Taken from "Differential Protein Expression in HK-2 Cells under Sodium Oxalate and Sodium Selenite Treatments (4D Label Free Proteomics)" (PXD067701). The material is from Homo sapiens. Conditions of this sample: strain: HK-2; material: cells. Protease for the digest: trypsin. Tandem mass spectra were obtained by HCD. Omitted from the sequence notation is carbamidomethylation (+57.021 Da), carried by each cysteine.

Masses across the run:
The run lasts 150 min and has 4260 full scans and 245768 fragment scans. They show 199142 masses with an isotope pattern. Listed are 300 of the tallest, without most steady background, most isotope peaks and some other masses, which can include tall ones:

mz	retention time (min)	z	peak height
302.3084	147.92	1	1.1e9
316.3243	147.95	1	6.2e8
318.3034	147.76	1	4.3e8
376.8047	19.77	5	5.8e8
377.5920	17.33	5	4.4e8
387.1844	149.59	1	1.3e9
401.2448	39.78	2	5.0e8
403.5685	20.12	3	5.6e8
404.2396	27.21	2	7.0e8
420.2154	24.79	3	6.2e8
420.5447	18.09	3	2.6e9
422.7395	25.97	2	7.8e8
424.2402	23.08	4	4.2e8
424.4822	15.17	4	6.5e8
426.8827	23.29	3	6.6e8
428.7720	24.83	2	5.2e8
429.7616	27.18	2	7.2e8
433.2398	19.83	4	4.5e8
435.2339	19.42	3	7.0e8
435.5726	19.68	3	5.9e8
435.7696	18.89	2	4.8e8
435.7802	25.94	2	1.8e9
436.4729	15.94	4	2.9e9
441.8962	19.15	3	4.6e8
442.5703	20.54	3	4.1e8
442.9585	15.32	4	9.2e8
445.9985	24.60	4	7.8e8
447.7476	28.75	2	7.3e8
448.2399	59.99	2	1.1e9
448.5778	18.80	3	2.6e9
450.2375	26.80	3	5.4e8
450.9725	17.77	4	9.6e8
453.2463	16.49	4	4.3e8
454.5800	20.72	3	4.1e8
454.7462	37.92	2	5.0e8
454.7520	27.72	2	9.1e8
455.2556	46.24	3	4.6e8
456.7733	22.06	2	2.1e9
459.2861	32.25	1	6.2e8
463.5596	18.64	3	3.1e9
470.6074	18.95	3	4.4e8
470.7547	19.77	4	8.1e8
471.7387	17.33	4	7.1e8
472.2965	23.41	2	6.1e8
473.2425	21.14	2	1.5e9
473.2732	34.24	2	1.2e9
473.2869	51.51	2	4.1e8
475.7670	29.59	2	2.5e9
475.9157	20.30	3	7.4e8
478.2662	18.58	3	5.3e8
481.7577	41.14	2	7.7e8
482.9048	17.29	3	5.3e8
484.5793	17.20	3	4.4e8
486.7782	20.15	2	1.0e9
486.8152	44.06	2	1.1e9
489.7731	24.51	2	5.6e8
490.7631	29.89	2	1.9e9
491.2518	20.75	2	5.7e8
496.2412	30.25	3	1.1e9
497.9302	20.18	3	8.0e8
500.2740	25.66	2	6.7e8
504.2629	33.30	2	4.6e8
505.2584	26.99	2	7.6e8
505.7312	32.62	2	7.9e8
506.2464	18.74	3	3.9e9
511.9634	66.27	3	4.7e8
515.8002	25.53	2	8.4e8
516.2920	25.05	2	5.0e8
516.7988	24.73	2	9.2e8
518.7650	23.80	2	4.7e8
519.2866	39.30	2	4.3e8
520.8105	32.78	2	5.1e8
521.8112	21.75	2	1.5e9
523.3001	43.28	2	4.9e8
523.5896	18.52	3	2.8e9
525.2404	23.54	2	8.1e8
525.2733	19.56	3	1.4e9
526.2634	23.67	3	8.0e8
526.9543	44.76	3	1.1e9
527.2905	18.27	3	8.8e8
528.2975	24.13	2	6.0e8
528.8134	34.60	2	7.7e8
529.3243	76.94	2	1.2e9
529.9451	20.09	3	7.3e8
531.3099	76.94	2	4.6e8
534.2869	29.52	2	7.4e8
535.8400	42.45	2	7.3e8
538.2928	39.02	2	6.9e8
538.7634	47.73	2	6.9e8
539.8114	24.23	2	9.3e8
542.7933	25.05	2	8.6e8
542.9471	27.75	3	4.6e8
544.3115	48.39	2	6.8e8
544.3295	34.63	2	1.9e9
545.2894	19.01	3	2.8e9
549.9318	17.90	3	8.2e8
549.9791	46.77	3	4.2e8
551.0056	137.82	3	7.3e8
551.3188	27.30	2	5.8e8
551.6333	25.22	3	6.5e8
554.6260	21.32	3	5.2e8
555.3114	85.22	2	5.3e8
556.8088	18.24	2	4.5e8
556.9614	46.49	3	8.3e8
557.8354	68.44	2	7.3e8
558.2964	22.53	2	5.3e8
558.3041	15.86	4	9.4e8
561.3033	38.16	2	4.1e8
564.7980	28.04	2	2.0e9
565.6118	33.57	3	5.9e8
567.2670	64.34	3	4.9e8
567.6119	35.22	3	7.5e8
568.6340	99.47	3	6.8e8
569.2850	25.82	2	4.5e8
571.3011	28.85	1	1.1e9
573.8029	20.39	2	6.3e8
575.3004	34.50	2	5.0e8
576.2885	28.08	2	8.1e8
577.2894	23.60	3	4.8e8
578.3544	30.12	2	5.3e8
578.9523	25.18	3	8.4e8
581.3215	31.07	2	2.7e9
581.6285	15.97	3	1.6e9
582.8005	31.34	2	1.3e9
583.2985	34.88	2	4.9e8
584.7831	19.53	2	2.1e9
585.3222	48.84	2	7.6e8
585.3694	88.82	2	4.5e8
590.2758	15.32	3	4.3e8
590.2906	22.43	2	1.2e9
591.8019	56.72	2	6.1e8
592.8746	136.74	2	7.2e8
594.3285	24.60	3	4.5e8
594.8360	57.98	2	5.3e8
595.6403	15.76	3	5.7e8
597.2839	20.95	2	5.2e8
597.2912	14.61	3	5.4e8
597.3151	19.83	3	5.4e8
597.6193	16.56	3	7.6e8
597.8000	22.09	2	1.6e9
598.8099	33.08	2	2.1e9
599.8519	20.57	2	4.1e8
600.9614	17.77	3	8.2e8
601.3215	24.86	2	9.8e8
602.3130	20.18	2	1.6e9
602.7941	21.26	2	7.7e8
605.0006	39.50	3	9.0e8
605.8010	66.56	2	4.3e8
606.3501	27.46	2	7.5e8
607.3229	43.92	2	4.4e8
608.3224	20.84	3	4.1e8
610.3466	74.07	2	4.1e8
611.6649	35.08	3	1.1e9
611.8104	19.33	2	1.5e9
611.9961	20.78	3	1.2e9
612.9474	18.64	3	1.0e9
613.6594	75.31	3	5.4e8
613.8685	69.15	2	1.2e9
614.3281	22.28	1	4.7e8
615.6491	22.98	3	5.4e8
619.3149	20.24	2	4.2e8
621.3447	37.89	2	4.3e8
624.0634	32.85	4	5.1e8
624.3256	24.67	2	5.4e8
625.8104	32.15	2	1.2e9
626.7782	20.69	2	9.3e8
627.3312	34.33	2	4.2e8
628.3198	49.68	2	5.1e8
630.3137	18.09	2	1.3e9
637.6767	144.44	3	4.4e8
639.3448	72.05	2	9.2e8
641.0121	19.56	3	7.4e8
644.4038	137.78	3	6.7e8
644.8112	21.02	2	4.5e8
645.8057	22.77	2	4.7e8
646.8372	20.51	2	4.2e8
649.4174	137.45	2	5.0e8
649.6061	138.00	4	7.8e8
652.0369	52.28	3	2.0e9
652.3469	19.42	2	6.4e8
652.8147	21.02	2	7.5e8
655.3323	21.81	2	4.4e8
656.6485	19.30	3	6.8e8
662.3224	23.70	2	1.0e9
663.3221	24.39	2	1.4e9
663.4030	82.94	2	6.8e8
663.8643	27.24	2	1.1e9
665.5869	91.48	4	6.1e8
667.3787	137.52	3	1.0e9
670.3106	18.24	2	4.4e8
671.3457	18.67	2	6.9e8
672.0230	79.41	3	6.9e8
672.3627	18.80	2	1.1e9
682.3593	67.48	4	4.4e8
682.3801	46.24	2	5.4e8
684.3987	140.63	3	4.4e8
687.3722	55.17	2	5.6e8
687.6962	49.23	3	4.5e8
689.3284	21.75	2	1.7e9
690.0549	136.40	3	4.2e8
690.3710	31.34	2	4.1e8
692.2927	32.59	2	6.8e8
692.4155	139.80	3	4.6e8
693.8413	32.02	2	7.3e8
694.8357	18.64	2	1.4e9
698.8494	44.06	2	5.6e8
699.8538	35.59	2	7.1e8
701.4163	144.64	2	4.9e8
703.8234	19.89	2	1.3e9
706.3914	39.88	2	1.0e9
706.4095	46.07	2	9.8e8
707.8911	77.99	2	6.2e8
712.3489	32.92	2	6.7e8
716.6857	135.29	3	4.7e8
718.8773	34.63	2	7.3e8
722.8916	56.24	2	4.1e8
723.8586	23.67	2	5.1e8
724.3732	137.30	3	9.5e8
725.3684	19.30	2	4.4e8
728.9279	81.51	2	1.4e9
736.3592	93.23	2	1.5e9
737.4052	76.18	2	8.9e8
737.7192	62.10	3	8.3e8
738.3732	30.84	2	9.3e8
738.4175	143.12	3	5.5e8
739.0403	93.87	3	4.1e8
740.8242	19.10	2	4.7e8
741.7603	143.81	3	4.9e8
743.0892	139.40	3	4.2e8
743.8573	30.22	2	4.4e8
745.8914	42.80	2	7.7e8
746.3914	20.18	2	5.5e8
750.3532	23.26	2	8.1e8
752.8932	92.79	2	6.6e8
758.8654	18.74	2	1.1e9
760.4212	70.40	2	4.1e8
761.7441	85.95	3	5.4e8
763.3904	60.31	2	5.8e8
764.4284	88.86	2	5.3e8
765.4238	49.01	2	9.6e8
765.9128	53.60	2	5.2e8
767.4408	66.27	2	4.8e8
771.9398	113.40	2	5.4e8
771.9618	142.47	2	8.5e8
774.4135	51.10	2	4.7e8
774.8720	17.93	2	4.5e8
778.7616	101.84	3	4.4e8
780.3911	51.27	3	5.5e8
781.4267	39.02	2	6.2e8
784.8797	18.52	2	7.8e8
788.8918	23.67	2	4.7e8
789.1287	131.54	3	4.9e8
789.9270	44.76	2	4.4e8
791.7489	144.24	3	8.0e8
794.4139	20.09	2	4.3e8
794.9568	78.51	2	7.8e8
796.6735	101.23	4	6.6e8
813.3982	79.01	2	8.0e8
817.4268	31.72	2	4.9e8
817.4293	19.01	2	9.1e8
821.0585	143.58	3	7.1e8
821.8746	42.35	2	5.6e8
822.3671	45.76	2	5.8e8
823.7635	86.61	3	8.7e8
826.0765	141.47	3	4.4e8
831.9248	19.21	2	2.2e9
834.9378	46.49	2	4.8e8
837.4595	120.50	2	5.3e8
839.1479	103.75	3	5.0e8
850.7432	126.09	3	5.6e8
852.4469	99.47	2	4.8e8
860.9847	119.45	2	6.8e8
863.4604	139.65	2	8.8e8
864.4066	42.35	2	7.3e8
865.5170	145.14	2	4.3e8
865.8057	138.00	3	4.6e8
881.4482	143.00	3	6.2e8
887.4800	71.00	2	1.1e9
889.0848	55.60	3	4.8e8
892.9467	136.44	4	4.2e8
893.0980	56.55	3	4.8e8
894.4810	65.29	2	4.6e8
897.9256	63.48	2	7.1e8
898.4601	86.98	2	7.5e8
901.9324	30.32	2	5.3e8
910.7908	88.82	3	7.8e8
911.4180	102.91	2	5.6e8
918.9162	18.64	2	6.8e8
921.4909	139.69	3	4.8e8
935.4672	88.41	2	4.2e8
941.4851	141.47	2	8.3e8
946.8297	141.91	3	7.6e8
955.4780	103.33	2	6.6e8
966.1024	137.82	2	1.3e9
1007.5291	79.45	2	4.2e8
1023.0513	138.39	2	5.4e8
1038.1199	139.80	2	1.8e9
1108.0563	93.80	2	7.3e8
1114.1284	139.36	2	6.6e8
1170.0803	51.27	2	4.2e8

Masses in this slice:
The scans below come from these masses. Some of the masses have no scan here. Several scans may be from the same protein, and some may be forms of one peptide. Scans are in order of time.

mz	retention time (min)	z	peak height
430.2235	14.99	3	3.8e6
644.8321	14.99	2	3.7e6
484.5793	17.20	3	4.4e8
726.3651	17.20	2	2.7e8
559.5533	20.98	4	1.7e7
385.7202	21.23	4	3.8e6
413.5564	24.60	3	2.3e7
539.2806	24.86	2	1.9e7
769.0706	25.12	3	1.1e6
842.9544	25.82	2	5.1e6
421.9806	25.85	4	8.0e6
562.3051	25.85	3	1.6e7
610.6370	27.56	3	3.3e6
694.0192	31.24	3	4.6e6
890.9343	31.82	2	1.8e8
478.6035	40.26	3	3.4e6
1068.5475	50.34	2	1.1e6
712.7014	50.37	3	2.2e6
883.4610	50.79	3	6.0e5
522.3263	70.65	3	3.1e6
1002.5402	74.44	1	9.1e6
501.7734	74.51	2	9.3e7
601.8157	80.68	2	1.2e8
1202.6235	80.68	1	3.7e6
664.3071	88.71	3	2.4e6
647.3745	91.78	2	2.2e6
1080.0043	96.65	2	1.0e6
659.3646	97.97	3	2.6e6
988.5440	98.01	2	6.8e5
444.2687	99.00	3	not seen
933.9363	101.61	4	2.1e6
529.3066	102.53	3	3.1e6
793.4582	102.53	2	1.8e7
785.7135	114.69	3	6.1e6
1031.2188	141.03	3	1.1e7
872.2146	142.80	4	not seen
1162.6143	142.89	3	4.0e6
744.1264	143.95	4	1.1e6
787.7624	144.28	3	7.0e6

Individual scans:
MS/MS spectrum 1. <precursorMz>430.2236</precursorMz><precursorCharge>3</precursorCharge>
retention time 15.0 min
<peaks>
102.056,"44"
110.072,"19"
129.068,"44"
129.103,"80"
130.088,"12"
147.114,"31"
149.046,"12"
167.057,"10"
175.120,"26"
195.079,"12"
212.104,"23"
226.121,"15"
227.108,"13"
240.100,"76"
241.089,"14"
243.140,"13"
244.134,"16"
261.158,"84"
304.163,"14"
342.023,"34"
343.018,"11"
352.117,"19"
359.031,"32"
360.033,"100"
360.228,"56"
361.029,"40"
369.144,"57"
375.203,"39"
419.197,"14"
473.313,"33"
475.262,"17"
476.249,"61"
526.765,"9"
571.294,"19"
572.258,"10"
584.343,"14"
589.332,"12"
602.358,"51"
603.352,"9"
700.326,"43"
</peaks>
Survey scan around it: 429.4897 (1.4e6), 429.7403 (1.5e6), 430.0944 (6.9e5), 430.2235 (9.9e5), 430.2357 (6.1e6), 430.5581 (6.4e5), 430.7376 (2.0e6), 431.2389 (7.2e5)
Explained peaks:
- y1, 175.120
- y2, 304.163
- y3, 375.203
- y4, 476.249
- y5, 589.332
- b6, 700.326
- y10-NH3 2+, 572.258
- imm(E), 102.056
Sequence: KPESEELTAER (almost certain, 99%)
Source protein: Protein disulfide-isomerase (P4HB, P07237)

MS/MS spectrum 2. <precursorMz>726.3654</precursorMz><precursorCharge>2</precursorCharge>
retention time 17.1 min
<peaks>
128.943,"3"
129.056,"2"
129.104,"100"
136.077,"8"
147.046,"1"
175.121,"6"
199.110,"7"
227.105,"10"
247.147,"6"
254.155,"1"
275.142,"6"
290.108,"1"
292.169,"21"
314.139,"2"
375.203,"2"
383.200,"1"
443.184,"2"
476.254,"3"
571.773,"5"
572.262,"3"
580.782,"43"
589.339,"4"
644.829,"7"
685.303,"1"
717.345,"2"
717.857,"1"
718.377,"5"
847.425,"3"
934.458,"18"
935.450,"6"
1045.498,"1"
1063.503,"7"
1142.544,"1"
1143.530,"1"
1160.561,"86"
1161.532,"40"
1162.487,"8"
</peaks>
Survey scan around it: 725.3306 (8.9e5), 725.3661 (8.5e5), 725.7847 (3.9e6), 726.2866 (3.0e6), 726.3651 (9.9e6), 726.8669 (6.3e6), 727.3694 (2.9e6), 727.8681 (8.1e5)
Relative to scan 1, the neutral mass is about 163.07 Da heavier. Shared peaks include that scan's y1, y3, y4 and y5.
Explained peaks:
- y1, 175.121
- y3, 375.203
- y4, 476.254
- y5, 589.339
- y6, 718.377
- y7, 847.425
- y8, 934.458
- y9, 1063.503
- y10, 1160.561
- y10 2+, 580.782
- y11 2+, 644.829
- b2, 292.169
- y9-H2O, 1045.498
- y10-H2O, 1142.544
- y10-NH3, 1143.530
- y10-H2O 2+, 571.773
- b2-NH3, 275.142
- PE-CO internal, 199.110
- PE internal, 227.105
- PES internal, 314.139
- PESE internal, 443.184
- imm(Y), 136.077
Sequence: YKPESEELTAER (almost certain, 99%)
Source protein: Protein disulfide-isomerase (P4HB, P07237)

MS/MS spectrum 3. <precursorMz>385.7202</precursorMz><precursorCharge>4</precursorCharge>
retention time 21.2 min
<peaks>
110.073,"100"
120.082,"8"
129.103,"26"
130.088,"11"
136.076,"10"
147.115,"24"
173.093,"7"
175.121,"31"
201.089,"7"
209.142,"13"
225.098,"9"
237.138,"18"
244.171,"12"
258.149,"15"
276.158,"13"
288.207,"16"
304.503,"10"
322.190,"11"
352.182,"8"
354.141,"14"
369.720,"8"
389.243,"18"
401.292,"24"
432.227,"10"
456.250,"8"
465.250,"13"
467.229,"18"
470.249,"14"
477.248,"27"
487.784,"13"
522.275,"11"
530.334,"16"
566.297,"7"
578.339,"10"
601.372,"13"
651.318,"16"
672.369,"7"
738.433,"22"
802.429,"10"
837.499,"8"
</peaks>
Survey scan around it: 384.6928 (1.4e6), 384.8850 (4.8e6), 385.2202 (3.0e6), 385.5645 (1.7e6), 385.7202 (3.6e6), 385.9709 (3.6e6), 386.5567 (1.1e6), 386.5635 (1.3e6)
Explained peaks:
- y1, 175.121
- y2, 288.207
- y3, 401.292
- y4, 530.334
- y5, 601.372
- y6, 738.433
- y6 2+, 369.720
- y7, 837.499
- y8 2+, 487.784
- b2, 225.098
- b3, 354.141
- b4, 467.229
- b5, 566.297
- b6 2+, 352.182
- b7, 802.429
- b8 2+, 470.249
- AE-CO internal, 173.093
- AE internal, 201.089
- VH-CO internal, 209.142
- VH internal, 237.138
- imm(H), 110.073
Sequence: HSELVHVHAELLR (almost certain, 99%)
Source protein: Huntingtin-interacting protein 1-related protein (HIP1R, O75146)

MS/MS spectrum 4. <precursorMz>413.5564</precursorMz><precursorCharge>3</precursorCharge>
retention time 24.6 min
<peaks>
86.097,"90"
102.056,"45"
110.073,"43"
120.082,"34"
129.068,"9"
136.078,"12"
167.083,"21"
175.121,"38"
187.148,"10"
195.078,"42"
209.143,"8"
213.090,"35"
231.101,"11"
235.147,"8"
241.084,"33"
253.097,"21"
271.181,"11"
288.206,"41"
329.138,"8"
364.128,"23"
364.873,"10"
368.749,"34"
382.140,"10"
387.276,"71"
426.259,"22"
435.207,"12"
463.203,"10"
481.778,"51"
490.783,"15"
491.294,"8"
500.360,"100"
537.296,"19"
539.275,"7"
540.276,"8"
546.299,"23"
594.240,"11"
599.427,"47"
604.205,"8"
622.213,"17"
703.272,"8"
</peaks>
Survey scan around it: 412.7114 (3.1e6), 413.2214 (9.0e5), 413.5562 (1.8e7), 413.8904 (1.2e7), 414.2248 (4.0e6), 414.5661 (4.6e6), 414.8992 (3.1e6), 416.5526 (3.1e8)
Explained peaks:
- y1, 175.121
- y2, 288.206
- y3, 387.276
- y4, 500.360
- y5, 599.427
- y6 2+, 368.749
- y7 2+, 426.259
- y8 2+, 490.783
- y2-NH3, 271.181
- y8-H2O 2+, 481.778
- y9-H2O 2+, 546.299
- b2-H2O, 241.084
- b5-H2O, 622.213
- a1, 102.056
- a2, 231.101
- DH internal, 253.097
- EDH-H2O internal, 364.128
- EDH internal, 382.140
- imm(L/I), 86.097
- imm(H), 110.073
Sequence: EEEDHVLVLR (almost certain, 99%)
Source protein: Protein disulfide-isomerase (P4HB, P07237)

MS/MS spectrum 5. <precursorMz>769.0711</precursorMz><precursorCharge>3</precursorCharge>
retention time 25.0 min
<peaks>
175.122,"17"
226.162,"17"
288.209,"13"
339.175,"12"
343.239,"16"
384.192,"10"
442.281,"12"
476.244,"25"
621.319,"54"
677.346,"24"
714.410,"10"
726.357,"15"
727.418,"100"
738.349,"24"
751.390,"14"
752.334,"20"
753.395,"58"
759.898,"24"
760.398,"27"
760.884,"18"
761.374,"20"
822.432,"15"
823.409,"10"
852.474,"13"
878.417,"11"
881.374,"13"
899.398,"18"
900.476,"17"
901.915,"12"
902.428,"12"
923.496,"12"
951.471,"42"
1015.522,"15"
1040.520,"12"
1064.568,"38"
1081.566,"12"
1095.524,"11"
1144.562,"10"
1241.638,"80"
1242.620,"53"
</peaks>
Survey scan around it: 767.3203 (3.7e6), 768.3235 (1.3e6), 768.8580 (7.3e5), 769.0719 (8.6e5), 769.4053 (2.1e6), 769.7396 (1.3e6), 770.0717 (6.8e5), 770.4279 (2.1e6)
Explained peaks:
- y3, 343.239
- y6, 714.410
- y7, 900.476
- y8, 1015.522
- y9, 1144.562
- y10, 1241.638
- y10 2+, 621.319
- y17 2+, 1040.520
- b7, 822.432
- b8, 951.471
- b8 2+, 476.244
- b9, 1064.568
- b6-NH3, 677.346
- b6-NH3 2+, 339.175
Sequence: KPHLMSQELPEDWDKQPVK (almost certain, 99%)
Source protein: Protein disulfide-isomerase (P4HB, P07237)

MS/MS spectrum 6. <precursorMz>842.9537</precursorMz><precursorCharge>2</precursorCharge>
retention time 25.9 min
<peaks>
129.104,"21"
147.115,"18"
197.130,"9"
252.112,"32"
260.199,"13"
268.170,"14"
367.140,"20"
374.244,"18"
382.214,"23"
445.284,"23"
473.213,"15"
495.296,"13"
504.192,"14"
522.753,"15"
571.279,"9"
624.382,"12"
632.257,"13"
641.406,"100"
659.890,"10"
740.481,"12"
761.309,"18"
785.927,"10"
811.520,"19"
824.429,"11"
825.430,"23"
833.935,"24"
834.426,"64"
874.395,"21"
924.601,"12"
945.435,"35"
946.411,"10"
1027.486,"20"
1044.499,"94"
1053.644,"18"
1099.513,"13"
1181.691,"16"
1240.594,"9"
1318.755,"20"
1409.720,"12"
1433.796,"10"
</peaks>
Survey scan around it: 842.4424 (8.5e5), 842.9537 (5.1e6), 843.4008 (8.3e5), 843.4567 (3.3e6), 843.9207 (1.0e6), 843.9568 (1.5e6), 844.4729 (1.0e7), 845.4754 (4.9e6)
Explained peaks:
- y1, 147.115
- y2, 260.199
- y3, 374.244
- y4, 445.284
- y6, 641.406
- y7, 740.481
- y8, 811.520
- y9, 924.601
- y10, 1053.644
- y11, 1181.691
- y12, 1318.755
- y12 2+, 659.890
- y13, 1433.796
- y14 2+, 785.927
- b2, 252.112
- b3, 367.140
- b4, 504.192
- b5, 632.257
- b6, 761.309
- b7, 874.395
- b8, 945.435
- b8 2+, 473.213
- b9, 1044.499
- b9 2+, 522.753
- b10 2+, 571.279
- b11, 1240.594
- y1-H2O, 129.104
- y6-NH3, 624.382
- b9-NH3, 1027.486
- parent-H2O 2+, 833.935
- parent-NH3 2+, 834.426
- VP internal, 197.130
- AVP internal, 268.170
- PVAN internal, 382.214
- PVANL internal, 495.296
Sequence: NHDHQEIAVPVANLK (almost certain, 99%)
Source protein: Nucleoplasmin-3 (NPM3, O75607)

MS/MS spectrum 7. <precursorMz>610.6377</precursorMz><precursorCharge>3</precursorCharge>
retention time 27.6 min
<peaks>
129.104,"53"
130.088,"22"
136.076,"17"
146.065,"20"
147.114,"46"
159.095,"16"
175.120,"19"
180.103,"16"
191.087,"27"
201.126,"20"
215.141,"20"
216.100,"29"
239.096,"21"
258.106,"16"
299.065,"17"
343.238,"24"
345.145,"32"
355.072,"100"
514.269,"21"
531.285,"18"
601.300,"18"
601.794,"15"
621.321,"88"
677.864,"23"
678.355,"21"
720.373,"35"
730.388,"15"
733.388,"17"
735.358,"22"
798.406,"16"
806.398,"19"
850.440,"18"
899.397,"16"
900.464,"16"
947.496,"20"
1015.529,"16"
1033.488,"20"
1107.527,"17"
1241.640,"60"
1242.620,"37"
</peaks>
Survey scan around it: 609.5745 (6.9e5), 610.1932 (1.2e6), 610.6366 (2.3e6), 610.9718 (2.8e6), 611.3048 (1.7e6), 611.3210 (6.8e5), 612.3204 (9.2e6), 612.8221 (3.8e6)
Against scan 5, the neutral mass is about 475.30 Da lighter. Recurring here: that scan's y3, y8, y10 and y10 2+.
Explained peaks:
- y1, 147.114
- y3, 343.238
- y8, 1015.529
- y10, 1241.640
- y10 2+, 621.321
- y11 2+, 677.864
- y13 2+, 806.398
- y1-H2O, 129.104
- y1-NH3, 130.088
- y12-H2O 2+, 733.388
- a2, 191.087
- SQE internal, 345.145
- imm(W), 159.095
Sequence: MSQELPEDWDKQPVK (highly likely, 90%)
Source protein: Protein disulfide-isomerase (P4HB, P07237)

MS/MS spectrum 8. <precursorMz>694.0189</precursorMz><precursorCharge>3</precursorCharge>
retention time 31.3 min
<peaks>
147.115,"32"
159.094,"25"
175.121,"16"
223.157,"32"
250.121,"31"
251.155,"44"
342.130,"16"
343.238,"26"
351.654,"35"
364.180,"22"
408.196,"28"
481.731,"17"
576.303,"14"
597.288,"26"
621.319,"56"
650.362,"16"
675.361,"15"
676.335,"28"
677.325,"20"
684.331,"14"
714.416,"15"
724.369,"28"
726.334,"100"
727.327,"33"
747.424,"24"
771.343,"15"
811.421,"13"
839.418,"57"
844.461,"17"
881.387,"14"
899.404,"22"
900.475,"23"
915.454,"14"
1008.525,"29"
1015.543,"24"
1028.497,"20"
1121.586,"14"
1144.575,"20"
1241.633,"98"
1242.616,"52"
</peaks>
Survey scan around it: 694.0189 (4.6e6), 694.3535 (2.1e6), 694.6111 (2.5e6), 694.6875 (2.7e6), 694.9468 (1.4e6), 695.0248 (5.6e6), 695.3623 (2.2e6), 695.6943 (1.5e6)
Compared with scan 5, this peptide measures about 225.16 Da lighter. Recurring here: scan 5's y3, y6, y9, y10 and y10 2+. Moved by the same mass: scan 5's b7 to 597.288 (b5 here), b9 to 839.418 (b7 here).
Explained peaks:
- y1, 147.115
- y3, 343.238
- y6, 714.416
- y9, 1144.575
- y10, 1241.633
- y10 2+, 621.319
- y15 2+, 915.454
- b2, 251.155
- b5, 597.288
- b6, 726.334
- b7, 839.418
- b3-H2O, 364.180
- a2, 223.157
- a7, 811.421
- PEDWDK internal, 771.343
- imm(W), 159.094
Sequence: HLMSQELPEDWDKQPVK (almost certain, 99%)
Source protein: Protein disulfide-isomerase (P4HB, P07237)

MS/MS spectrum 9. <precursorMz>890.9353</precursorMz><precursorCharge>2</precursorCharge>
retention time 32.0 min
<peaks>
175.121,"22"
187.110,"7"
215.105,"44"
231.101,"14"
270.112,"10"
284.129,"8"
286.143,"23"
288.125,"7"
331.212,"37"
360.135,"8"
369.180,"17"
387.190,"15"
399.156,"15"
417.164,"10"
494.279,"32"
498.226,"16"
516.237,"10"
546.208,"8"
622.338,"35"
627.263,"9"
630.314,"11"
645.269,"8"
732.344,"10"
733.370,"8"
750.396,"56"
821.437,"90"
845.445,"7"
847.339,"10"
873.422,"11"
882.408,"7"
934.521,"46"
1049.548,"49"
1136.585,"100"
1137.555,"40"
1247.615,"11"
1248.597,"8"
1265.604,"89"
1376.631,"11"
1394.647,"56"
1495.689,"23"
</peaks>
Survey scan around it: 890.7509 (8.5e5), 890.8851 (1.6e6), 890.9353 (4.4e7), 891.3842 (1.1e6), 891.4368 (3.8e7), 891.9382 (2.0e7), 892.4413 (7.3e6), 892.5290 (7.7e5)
Explained peaks:
- y1, 175.121
- y3, 331.212
- y4, 494.279
- y5, 622.338
- y6, 750.396
- y7, 821.437
- y8, 934.521
- y9, 1049.548
- y10, 1136.585
- b2, 215.105
- b3, 286.143
- b4, 387.190
- b5, 516.237
- b8, 847.339
- y6-NH3, 733.370
- y11-H2O, 1247.615
- y11-NH3, 1248.597
- b4-H2O, 369.180
- b5-H2O, 498.226
- b6-H2O, 627.263
- a2, 187.110
- parent-NH3 2+, 882.408
- TE internal, 231.101
- DAT-H2O internal, 270.112
- DAT internal, 288.125
- DATE internal, 417.164
Sequence: VDATEESDLAQQYGVR (almost certain, 99%)
Source protein: Protein disulfide-isomerase (P4HB, P07237)

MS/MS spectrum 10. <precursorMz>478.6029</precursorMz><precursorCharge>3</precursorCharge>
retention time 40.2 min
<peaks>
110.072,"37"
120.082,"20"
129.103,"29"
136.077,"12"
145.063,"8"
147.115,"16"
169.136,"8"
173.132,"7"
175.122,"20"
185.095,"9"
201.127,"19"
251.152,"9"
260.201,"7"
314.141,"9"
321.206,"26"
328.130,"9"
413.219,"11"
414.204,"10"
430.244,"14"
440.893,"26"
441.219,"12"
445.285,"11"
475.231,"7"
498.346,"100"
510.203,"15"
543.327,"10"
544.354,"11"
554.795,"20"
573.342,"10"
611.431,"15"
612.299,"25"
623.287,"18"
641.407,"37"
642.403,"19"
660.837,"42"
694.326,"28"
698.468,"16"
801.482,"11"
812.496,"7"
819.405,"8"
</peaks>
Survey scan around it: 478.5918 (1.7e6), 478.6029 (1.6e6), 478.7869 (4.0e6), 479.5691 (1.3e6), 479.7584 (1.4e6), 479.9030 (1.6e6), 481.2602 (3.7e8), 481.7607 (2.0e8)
Against scan 6, this peptide measures about 251.11 Da lighter. Recurring here: that scan's y1, y2, y4 and y6. Shifted by that mass: that scan's b6 to 510.203 (b4 here), b7 to 623.287 (b5 here), b8 to 694.326 (b6 here).
Explained peaks:
- y1, 147.115
- y2, 260.201
- y4, 445.285
- y5, 544.354
- y6, 641.407
- y6 2+, 321.206
- b4, 510.203
- b5, 623.287
- b6, 694.326
- y1-H2O, 129.103
- imm(H), 110.072
Sequence: DHQEIAVPVANLK (almost certain, 99%)
Source protein: Nucleoplasmin-3 (NPM3, O75607)

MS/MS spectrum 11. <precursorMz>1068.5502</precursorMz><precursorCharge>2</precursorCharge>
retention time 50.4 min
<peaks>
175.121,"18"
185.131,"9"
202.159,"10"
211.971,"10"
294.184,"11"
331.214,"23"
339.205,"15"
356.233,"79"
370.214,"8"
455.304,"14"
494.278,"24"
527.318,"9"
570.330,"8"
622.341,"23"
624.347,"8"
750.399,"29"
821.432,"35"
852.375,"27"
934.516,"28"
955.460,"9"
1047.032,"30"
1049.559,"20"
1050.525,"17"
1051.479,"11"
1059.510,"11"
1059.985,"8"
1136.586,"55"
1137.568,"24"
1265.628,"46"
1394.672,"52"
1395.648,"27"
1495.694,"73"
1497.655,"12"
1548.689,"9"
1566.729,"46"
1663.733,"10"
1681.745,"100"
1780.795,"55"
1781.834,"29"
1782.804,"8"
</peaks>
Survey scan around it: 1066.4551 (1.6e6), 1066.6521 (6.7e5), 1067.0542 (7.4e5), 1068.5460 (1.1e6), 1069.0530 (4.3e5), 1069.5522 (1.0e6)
Compared with scan 9, this peptide measures about 355.23 Da heavier. Recurring here: that scan's y3, y4, y5, y6, y7, y8, y9 and y10. Moved by the same mass: scan 9's b2 to 570.330 (b5 here).
Explained peaks:
- y1, 175.121
- y3, 331.214
- y4, 494.278
- y5, 622.341
- y6, 750.399
- y7, 821.432
- y8, 934.516
- y9, 1049.559
- y10, 1136.586
- y11, 1265.628
- y12, 1394.672
- b2, 185.131
- b3, 356.233
- b4, 455.304
- b5, 570.330
- b3-NH3, 339.205
- b6-NH3, 624.347
Sequence: LAK(+43.01)VDATEESDLAQQYGVR (highly likely, 90%)
Source protein: Protein disulfide-isomerase (P4HB, P07237)

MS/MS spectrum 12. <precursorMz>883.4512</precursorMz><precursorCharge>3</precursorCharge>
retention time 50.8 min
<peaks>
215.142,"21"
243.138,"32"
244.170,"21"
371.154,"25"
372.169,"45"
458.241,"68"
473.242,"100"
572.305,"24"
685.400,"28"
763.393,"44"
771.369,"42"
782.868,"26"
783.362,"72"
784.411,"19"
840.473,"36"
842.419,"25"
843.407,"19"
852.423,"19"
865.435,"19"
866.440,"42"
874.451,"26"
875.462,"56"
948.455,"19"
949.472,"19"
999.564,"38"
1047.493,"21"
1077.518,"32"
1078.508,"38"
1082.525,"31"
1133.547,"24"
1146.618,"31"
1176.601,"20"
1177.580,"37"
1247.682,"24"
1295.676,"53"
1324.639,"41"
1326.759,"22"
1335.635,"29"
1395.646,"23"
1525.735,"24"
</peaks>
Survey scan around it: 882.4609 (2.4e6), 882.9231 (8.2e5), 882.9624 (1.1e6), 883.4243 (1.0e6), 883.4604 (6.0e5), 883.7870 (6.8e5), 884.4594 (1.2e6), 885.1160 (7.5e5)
Explained peaks:
- y4, 458.241
- y7, 771.369
- b3, 372.169
- b8, 843.407
Sequence: FSHLAADTIINGGATSHLAPTDPADR (about even, 60%)
Source protein: Huntingtin-interacting protein 1-related protein (HIP1R, O75146), if the peptide is right

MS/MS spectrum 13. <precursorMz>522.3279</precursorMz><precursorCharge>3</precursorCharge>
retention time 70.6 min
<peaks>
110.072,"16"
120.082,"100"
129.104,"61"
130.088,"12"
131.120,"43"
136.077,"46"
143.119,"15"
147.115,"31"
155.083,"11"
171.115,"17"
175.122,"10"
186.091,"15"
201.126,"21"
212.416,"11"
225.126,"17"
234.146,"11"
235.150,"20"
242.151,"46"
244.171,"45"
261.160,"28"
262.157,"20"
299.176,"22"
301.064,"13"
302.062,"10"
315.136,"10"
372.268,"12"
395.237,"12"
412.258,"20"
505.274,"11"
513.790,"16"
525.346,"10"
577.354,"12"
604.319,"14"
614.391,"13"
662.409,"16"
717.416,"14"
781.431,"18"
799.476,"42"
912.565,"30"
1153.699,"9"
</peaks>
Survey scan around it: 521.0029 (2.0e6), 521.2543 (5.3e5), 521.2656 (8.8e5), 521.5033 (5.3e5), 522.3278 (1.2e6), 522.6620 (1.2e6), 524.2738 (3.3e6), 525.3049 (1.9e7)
Explained peaks:
- y1, 147.115
- y2, 244.171
- y3, 372.268
- y5, 614.391
- y7, 799.476
- y8, 912.565
- y10, 1153.699
- y10 2+, 577.354
- y12 2+, 662.409
- b2, 242.151
- b3, 299.176
- b4, 412.258
- b5, 525.346
- y1-H2O, 129.104
- y1-NH3, 130.088
- b2-NH3, 225.126
- b4-NH3, 395.237
Sequence: LQGILQLGQELKPK (almost certain, 99%)
Source protein: Huntingtin-interacting protein 1-related protein (HIP1R, O75146)

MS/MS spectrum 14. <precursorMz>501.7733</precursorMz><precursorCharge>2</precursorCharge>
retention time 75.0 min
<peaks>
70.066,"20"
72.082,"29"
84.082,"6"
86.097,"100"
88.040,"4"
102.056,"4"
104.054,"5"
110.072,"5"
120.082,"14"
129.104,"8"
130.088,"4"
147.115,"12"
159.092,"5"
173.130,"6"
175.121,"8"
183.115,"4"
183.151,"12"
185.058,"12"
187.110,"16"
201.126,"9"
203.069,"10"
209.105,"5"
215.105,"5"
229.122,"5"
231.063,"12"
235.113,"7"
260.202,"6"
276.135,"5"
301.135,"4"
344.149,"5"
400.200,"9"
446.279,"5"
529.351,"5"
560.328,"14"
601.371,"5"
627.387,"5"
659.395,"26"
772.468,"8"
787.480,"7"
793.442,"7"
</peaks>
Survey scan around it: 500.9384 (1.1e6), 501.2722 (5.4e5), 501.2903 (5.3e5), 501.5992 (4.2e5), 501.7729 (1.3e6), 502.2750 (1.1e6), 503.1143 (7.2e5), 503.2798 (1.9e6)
Explained peaks:
- y1, 147.115
- y2, 260.202
- y3, 446.279
- y4, 560.328
- y5, 659.395
- y6, 772.468
- b2, 231.063
- b3, 344.149
- y1-H2O, 129.104
- y1-NH3, 130.088
- a1, 88.040
- a2, 203.069
- DI-CO internal, 201.126
- DI internal, 229.122
- NW internal, 301.135
- VNW internal, 400.200
- imm(V), 72.082
- imm(K-NH3), 84.082
- imm(L/I), 86.097
- imm(W), 159.092
Sequence: DDIVNWLK (almost certain, 99%)
Source protein: Protein disulfide-isomerase (P4HB, P07237)

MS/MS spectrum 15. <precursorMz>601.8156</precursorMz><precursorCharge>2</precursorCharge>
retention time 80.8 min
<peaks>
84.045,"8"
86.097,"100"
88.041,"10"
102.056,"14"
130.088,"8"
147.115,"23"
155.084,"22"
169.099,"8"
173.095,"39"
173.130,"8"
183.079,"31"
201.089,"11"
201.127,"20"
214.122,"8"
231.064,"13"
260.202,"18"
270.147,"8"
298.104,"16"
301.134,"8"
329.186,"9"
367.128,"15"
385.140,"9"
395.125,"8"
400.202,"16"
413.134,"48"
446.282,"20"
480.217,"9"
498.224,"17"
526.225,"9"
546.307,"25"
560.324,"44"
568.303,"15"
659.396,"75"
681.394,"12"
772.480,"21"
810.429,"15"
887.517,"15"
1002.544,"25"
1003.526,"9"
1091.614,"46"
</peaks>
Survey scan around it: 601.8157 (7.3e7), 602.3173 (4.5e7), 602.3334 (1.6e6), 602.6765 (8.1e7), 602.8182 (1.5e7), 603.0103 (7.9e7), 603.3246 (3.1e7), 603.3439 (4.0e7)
Compared with scan 14, the neutral mass is about 200.08 Da heavier. Shared peaks include that scan's y1, y2, y3, y4, y5 and y6.
Explained peaks:
- y1, 147.115
- y2, 260.202
- y3, 446.282
- y4, 560.324
- y5, 659.396
- y6, 772.480
- y7, 887.517
- y8, 1002.544
- b2, 201.089
- y1-NH3, 130.088
- b2-H2O, 183.079
- b3-H2O, 298.104
- b4-H2O, 413.134
- b5-H2O, 526.225
- a1, 102.056
- a2, 173.095
- VN internal, 214.122
- DD internal, 231.064
- NW internal, 301.134
- VNW internal, 400.202
- imm(E-H2O), 84.045
- imm(L/I), 86.097
- imm(D), 88.041
Sequence: EADDIVNWLK (almost certain, 99%)
Source protein: Protein disulfide-isomerase (P4HB, P07237)

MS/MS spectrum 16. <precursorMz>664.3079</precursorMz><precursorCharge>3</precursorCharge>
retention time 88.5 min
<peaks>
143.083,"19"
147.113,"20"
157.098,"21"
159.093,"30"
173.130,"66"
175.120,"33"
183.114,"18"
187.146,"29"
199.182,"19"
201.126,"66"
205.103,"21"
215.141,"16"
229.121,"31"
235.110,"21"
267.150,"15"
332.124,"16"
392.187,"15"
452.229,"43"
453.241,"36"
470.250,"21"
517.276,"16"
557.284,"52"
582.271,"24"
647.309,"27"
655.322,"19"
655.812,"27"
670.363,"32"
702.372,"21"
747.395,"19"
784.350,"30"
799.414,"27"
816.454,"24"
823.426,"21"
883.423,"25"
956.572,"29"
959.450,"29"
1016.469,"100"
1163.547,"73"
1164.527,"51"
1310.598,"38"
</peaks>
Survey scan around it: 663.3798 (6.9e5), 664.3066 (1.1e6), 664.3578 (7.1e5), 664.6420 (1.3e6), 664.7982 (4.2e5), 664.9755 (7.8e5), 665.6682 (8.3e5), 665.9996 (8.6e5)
Explained peaks:
- y1, 175.120
- y4, 470.250
- y5, 557.284
- y6, 670.363
- y7, 799.414
- y8, 959.450
- y9, 1016.469
- y10, 1163.547
- y10 2+, 582.271
- y11, 1310.598
- y11 2+, 655.812
- b2, 201.126
- y4-H2O, 452.229
- b2-H2O, 183.114
- a2, 173.130
- SF internal, 235.110
Sequence: VTMDSFFFGCELSGHTR (almost certain, 99%)
Source protein: Nucleoplasmin-3 (NPM3, O75607)

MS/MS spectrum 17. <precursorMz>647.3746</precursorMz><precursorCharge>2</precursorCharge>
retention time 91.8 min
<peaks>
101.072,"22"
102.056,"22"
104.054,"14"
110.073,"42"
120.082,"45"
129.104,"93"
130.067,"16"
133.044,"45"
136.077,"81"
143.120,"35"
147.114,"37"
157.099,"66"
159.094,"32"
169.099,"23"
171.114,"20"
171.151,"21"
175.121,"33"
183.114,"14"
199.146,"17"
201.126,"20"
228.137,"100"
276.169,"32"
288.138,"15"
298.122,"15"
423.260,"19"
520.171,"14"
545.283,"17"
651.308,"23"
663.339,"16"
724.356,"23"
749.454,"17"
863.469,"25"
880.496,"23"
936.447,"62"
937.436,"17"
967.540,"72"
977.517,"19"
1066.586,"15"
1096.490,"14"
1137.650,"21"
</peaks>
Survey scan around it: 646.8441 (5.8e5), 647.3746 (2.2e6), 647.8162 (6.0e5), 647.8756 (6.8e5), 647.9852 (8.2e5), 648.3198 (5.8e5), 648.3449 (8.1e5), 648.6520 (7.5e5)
Explained peaks:
- y1, 147.114
- y3, 423.260
- y6, 749.454
- y7, 880.496
- y8, 967.540
- y9, 1066.586
- y10, 1137.650
- b2, 157.099
- b3, 228.137
- b6, 545.283
- y7-NH3, 863.469
- a2, 129.104
- VA-CO internal, 143.120
- VA internal, 171.114
- imm(M), 104.054
- imm(Y), 136.077
Sequence: GVAVSMLNVYLK (almost certain, 99%)
Source protein: Cytochrome c oxidase subunit 6A1, mitochondrial (COX6A1, P12074)

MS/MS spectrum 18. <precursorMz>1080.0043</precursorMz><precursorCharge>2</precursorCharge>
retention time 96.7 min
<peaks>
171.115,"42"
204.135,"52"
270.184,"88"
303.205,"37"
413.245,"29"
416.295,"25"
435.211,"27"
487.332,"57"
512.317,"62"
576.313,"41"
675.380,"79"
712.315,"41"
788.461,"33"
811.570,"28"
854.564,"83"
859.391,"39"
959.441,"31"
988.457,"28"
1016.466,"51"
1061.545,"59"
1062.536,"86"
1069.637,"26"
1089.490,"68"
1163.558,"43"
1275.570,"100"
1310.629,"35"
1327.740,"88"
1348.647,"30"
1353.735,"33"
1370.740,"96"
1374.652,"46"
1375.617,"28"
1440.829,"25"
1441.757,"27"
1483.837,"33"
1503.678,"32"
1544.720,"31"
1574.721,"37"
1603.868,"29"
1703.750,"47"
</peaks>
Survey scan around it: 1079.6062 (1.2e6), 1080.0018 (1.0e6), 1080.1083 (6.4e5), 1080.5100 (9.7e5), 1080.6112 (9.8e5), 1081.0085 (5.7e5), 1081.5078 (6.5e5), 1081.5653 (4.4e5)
Explained peaks:
- y8, 959.441
- y9, 1016.466
- y13, 1544.720
Sequence: APVTMDSFFFGCELSGHTR (about even, 60%)
Source protein: Nucleoplasmin-3 (NPM3, O75607), if the peptide is right

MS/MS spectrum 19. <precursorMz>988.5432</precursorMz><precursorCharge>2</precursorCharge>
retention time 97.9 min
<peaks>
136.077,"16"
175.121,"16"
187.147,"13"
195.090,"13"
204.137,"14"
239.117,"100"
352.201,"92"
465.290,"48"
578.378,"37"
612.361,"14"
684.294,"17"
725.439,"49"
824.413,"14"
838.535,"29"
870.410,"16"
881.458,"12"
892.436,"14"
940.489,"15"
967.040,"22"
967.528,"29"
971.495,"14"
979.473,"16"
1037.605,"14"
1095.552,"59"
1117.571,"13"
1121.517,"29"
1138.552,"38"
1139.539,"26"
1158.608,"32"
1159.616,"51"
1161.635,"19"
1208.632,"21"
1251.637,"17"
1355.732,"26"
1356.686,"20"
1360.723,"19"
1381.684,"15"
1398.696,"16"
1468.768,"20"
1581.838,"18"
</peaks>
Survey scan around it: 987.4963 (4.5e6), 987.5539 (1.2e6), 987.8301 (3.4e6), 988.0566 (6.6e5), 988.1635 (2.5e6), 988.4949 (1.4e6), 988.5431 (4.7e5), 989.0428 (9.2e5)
Explained peaks:
- y2, 204.137
- y6, 684.294
- y8, 870.410
- y10, 1138.552
- y11, 1251.637
- y12, 1398.696
- b2, 239.117
- b3, 352.201
- b4, 465.290
- b5, 578.378
- b6, 725.439
- b7, 838.535
- y10-NH3, 1121.517
- y12-NH3, 1381.684
- imm(Y), 136.077
Sequence: THILLFLPK(+43.01)SVSDYDGK (highly likely, 90%)
Source protein: Protein disulfide-isomerase (P4HB, P07237)

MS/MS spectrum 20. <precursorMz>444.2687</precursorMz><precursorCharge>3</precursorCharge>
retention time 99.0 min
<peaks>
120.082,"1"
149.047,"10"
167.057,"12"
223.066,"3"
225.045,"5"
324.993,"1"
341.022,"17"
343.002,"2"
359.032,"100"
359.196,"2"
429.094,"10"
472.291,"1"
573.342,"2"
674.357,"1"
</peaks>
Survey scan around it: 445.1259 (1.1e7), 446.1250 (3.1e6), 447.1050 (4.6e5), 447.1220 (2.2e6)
Explained peaks:
- y4, 472.291
- y5, 573.342
- imm(F), 120.082
Sequence: FVEGLIVTLSPR (about even, 60%)
Source protein: Symplekin (SYMPK, Q92797), if the peptide is right

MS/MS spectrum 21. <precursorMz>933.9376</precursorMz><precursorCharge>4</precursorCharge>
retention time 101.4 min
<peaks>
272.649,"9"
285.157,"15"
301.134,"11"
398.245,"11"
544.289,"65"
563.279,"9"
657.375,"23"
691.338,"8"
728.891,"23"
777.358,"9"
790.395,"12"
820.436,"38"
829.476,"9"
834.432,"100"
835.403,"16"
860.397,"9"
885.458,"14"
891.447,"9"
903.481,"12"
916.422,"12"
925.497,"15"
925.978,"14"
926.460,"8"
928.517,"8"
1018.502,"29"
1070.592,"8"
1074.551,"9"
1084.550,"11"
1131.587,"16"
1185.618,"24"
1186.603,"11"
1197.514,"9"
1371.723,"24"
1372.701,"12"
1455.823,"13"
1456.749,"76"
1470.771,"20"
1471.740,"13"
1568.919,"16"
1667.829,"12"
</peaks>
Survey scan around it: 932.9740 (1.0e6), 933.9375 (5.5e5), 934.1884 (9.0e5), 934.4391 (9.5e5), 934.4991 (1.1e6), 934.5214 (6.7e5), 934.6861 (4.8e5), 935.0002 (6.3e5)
Explained peaks:
- y5, 544.289
- y5 2+, 272.649
- y6, 657.375
- y7, 820.436
Sequence: QGMSHGELSSEAYNQVWEECYSQVLYLPGQSR (about even, 60%)
Source protein: Cell division cycle 5-like protein (CDC5L, Q99459), if the peptide is right

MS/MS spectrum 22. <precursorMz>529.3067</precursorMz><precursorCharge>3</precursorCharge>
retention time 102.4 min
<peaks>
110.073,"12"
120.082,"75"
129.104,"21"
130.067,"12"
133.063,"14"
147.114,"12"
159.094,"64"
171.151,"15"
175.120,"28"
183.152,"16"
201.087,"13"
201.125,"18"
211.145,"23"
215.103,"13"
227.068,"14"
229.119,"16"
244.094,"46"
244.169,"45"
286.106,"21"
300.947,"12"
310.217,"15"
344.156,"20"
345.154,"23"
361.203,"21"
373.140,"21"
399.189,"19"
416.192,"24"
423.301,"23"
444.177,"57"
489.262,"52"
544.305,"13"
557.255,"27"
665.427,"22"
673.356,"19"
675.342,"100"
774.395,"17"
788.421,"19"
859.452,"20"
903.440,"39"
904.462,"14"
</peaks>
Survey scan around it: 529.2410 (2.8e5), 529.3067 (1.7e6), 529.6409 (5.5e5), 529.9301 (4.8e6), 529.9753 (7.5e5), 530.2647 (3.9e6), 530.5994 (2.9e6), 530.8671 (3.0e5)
Explained peaks:
- y1, 147.114
- y2, 244.169
- y5, 544.305
- y6, 673.356
- y7, 774.395
- b2, 211.145
- b4, 423.301
- b6, 665.427
- y1-H2O, 129.104
- y8-H2O, 903.440
- y8-NH3, 904.462
- a2, 183.152
- PLV internal, 310.217
- imm(F), 120.082
Sequence: LPLVIEFTEQTAPK (almost certain, 99%)
Source protein: Protein disulfide-isomerase (P4HB, P07237)

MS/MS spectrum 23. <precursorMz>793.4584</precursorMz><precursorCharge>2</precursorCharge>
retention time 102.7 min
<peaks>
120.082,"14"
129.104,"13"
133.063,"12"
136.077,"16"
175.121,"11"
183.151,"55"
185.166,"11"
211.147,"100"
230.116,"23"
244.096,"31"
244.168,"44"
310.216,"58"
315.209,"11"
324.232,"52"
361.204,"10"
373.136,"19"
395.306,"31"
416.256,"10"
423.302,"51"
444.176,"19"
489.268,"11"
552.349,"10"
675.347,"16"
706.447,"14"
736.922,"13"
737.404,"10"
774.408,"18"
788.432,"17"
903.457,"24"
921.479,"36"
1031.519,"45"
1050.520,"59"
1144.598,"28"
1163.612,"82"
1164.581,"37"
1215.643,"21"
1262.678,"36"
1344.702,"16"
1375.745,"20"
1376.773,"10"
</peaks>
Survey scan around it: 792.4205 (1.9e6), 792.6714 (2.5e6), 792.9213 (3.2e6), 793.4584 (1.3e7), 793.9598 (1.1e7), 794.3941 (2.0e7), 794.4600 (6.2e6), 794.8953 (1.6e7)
The same neutral mass as scan 22, in a different charge state and at about the same time. Shared peaks include scan 22's b2, b4, y2 and y7.
Explained peaks:
- y2, 244.168
- y3, 315.209
- y4, 416.256
- y7, 774.408
- y8, 921.479
- y9, 1050.520
- y10, 1163.612
- y11, 1262.678
- b2, 211.147
- b3, 324.232
- b4, 423.302
- y1-H2O, 129.104
- a2, 183.151
- a4, 395.306
- QT internal, 230.116
- PLV internal, 310.216
- PLVIE internal, 552.349
- imm(F), 120.082
Sequence: LPLVIEFTEQTAPK (almost certain, 99%)
Source protein: Protein disulfide-isomerase (P4HB, P07237)

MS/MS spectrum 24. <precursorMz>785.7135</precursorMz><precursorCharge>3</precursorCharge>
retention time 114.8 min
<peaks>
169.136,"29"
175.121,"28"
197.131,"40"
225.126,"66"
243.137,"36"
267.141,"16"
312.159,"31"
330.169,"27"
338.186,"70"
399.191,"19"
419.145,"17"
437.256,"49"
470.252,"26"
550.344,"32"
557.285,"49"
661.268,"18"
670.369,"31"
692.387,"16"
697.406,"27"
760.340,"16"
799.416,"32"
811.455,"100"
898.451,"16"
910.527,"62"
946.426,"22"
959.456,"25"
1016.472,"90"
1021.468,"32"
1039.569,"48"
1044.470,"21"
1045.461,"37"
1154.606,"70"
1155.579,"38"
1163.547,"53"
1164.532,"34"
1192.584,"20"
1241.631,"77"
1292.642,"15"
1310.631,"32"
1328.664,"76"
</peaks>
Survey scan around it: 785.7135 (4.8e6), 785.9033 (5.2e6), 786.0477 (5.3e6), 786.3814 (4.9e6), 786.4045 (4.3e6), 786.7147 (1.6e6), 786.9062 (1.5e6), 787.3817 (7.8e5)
Relative to scan 16, the neutral mass is about 364.22 Da heavier. The peaks in common include scan 16's y1, y4, y5, y6, y7, y8, y9 and y10.
Explained peaks:
- y1, 175.121
- y4, 470.252
- y5, 557.285
- y6, 670.369
- y7, 799.416
- y8, 959.456
- y9, 1016.472
- y10, 1163.547
- y16 2+, 946.426
- y18 2+, 1044.470
- b2, 197.131
- b9, 898.451
- b11, 1192.584
- a2, 169.136
- ELS-H2O internal, 312.159
- ELS internal, 330.169
Sequence: VPAPVTMDSFFFGCELSGHTR (almost certain, 99%)
Source protein: Nucleoplasmin-3 (NPM3, O75607)

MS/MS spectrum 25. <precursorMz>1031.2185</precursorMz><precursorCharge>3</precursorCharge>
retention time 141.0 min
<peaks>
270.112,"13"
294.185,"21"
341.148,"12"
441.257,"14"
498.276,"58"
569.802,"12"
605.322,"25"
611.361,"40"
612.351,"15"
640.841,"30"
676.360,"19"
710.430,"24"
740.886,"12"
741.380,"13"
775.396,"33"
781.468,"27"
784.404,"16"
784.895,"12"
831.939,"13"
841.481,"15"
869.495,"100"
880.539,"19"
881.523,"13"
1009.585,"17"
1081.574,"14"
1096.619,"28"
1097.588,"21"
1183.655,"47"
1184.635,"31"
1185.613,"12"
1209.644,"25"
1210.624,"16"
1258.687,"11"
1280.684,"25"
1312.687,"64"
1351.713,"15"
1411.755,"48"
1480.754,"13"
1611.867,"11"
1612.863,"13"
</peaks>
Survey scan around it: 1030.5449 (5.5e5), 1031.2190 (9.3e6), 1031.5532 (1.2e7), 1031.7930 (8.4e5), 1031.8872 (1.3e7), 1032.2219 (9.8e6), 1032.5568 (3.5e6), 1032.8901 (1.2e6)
Explained peaks:
- y2, 294.185
- y3, 441.257
- y4, 498.276
- y5, 611.361
- y6, 710.430
- y7, 781.468
- y8, 880.539
- y9, 1009.585
- y10, 1096.619
- y11, 1183.655
- y12, 1312.687
- y13, 1411.755
- y15, 1611.867
- b9, 869.495
- b11, 1081.574
- b12 2+, 569.802
- b13, 1209.644
- b13 2+, 605.322
- b14, 1280.684
- b14 2+, 640.841
- b15, 1351.713
- b15 2+, 676.360
- b16, 1480.754
- b16 2+, 740.886
- b17 2+, 784.404
- y24-NH3 2+, 1210.624
- b17-H2O 2+, 775.396
- b18-H2O 2+, 831.939
- PDG internal, 270.112
- PDGA internal, 341.148
- y15 iso1, 1612.863
Sequence: RTGPAATTLPDGAAAESLVESSEVAVIGFFK (almost certain, 99%)
Source protein: Protein disulfide-isomerase (P4HB, P07237)

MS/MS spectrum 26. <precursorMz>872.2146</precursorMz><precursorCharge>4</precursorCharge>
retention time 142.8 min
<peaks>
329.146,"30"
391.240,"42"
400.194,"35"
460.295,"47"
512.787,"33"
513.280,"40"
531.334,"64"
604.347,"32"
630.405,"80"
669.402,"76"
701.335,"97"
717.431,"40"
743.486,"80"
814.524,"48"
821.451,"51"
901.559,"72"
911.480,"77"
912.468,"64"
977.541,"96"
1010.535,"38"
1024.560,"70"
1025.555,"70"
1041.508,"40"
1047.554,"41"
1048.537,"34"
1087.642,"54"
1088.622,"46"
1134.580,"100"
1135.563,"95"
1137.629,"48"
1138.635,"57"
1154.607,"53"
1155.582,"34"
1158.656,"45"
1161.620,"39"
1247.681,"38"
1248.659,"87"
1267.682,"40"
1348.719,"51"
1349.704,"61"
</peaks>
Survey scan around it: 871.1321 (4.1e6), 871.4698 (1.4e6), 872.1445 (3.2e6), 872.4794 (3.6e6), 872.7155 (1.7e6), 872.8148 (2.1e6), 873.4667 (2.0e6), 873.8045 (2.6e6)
Explained peaks:
- y4, 460.295
- y5, 531.334
- y6, 630.405
- y7, 743.486
- y8, 814.524
- y9, 901.559
- y11, 1087.642
- y12, 1158.656
- b3, 329.146
- b4, 400.194
- b5, 513.280
- b22-H2O 2+, 1155.582
Sequence: AQEALDAVSTLEEGHAQYLTSLADASALVAALTR (about even, 60%)
Source protein: Huntingtin-interacting protein 1-related protein (HIP1R, O75146), if the peptide is right

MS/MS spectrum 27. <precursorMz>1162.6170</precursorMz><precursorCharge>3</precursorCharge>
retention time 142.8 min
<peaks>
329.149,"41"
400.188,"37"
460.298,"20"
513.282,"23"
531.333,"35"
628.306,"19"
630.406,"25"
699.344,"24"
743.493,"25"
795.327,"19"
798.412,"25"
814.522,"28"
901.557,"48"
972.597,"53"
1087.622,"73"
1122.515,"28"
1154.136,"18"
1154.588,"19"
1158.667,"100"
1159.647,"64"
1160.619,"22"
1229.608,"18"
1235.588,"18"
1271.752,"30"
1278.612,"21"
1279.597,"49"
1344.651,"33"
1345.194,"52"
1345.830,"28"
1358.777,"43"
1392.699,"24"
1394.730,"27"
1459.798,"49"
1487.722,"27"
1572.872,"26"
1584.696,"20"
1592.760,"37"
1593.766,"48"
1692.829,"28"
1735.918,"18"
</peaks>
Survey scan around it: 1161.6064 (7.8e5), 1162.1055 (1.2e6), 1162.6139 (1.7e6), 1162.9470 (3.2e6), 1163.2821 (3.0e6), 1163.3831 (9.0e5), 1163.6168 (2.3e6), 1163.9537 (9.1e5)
Explained peaks:
- y4, 460.298
- y5, 531.333
- y6, 630.406
- y7, 743.493
- y8, 814.522
- y9, 901.557
- y10, 972.597
- y11, 1087.622
- y12, 1158.667
- y13, 1271.752
- y14, 1358.777
- b3, 329.149
- b4, 400.188
- b5, 513.282
- b6, 628.306
- b7, 699.344
- b8, 798.412
Sequence: AQEALDAVSTLEEGHAQYLTSLADASALVAALTR (highly likely, 90%)
Source protein: Huntingtin-interacting protein 1-related protein (HIP1R, O75146)

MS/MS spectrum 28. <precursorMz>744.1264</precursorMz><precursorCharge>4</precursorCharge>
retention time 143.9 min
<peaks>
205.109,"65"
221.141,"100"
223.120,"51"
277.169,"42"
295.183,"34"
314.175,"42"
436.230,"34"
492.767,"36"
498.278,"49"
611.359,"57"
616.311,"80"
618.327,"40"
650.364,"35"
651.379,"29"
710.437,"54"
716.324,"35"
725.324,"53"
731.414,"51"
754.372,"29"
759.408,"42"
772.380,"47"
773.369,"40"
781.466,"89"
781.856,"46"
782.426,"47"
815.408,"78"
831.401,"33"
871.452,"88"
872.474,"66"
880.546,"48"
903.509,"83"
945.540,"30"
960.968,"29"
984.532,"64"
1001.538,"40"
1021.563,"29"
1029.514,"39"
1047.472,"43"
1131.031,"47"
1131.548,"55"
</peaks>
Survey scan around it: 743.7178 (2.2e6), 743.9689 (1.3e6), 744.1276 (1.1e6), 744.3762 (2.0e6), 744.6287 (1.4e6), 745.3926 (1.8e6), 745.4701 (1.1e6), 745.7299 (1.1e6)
Explained peaks:
- y4, 498.278
- y5, 611.359
- y6, 710.437
- y7, 781.466
- y8, 880.546
- y18 2+, 960.968
- y22 2+, 1131.031
Sequence: TGPAATTLPDGAAAESLVESSEVAVIGFFK + a calcium ion in place of two protons (+37.947 Da) (site open) (about even, 40%)
Source protein: Protein disulfide-isomerase (P4HB, P07237), if the peptide is right

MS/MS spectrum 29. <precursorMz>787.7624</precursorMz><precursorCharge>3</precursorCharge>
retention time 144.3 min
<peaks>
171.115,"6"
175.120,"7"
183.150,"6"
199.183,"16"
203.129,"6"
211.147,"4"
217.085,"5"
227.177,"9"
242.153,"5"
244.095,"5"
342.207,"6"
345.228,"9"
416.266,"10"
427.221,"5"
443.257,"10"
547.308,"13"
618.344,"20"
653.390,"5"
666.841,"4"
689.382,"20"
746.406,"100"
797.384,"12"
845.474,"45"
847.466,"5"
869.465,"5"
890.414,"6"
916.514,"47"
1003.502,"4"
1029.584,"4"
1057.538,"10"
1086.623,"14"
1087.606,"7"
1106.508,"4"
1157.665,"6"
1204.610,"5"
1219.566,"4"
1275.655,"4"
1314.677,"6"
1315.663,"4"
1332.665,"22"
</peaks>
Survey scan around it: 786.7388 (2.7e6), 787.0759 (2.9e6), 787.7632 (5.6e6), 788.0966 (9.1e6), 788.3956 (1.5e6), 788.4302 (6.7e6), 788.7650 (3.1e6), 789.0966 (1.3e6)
Explained peaks:
- y1, 175.120
- y3, 345.228
- y4, 416.266
- y5, 547.308
- y6, 618.344
- y7, 689.382
- y8, 746.406
- y9, 845.474
- y10, 916.514
- y11, 1029.584
- y12, 1086.623
- y13, 1157.665
- b2, 227.177
- b3, 342.207
- b4, 443.257
- b6, 653.390
- b8, 869.465
- b10, 1057.538
- b11, 1204.610
- b12, 1275.655
- b13, 1332.665
- a2, 199.183
- GI internal, 171.115
- PI-CO internal, 183.150
- PI internal, 211.147
- DT internal, 217.085
- AGI internal, 242.153
- IDTP internal, 427.221
Sequence: IIDTPISEMGFAGIAVGAAMAGLR (highly likely, 90%)

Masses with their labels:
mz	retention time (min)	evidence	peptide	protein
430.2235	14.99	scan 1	KPESEELTAER	P4HB
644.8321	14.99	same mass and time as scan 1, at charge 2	KPESEELTAER	P4HB
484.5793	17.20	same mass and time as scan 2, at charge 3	YKPESEELTAER	P4HB
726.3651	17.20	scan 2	YKPESEELTAER	P4HB
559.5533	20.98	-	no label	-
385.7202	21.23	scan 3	HSELVHVHAELLR	HIP1R
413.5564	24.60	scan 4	EEEDHVLVLR	P4HB
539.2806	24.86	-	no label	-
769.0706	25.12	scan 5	KPHLMSQELPEDWDKQPVK	P4HB
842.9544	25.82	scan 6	NHDHQEIAVPVANLK	NPM3
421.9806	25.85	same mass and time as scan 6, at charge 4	NHDHQEIAVPVANLK	NPM3
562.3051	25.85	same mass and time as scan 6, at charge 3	NHDHQEIAVPVANLK	NPM3
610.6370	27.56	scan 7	MSQELPEDWDKQPVK	P4HB
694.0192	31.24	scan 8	HLMSQELPEDWDKQPVK	P4HB
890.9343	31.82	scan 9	VDATEESDLAQQYGVR	P4HB
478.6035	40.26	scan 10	DHQEIAVPVANLK	NPM3
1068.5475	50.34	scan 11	LAK(+43.01)VDATEESDLAQQYGVR	P4HB
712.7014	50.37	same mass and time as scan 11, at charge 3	LAK(+43.01)VDATEESDLAQQYGVR	P4HB
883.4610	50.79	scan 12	FSHLAADTIINGGATSHLAPTDPADR (uncertain)	HIP1R, if the peptide is right
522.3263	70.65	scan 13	LQGILQLGQELKPK	HIP1R
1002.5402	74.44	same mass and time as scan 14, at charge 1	DDIVNWLK	P4HB
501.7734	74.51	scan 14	DDIVNWLK	P4HB
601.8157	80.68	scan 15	EADDIVNWLK	P4HB
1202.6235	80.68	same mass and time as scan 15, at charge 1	EADDIVNWLK	P4HB
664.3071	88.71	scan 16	VTMDSFFFGCELSGHTR	NPM3
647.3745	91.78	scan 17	GVAVSMLNVYLK	COX6A1
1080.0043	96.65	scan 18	APVTMDSFFFGCELSGHTR (uncertain)	NPM3, if the peptide is right
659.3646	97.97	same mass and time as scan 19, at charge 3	THILLFLPK(+43.01)SVSDYDGK	P4HB
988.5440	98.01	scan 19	THILLFLPK(+43.01)SVSDYDGK	P4HB
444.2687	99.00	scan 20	FVEGLIVTLSPR (uncertain)	SYMPK, if the peptide is right
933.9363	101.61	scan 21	QGMSHGELSSEAYNQVWEECYSQVLYLPGQSR (uncertain)	CDC5L, if the peptide is right
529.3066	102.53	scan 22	LPLVIEFTEQTAPK	P4HB
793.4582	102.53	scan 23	LPLVIEFTEQTAPK	P4HB
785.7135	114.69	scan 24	VPAPVTMDSFFFGCELSGHTR	NPM3
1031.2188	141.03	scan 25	RTGPAATTLPDGAAAESLVESSEVAVIGFFK	P4HB
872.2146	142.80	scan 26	AQEALDAVSTLEEGHAQYLTSLADASALVAALTR (uncertain)	HIP1R, if the peptide is right
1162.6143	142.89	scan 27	AQEALDAVSTLEEGHAQYLTSLADASALVAALTR	HIP1R
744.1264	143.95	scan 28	TGPAATTLPDGAAAESLVESSEVAVIGFFK plus a calcium ion in place of two protons (+37.947 Da), site not determined (only a guess)	P4HB, if the peptide is right
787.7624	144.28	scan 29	IIDTPISEMGFAGIAVGAAMAGLR	-

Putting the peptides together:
- Scans 1, 2, 4, 5, 7, 8, 9, 11, 14, 15, 19, 22, 23 and 25: 13 peptides of Protein disulfide-isomerase (P4HB, P07237). These scans cover residues 21-30, 79-97, 121-130, 132-162, 234-247, 255-271, 327-338 and 352-370 of its 508 residues. Scan 28 may belong here too.
- Scans 3, 13 and 27: 3 peptides of Huntingtin-interacting protein 1-related protein (HIP1R, O75146). These scans cover residues 454-466, 661-694 and 757-770 of its 1068 residues. Scans 12 and 26 may belong here too.
- Scans 6, 10, 16 and 24: 4 peptides of Nucleoplasmin-3 (NPM3, O75607). These scans cover residues 28-48 and 88-102 of its 178 residues. Scan 18 may belong here too.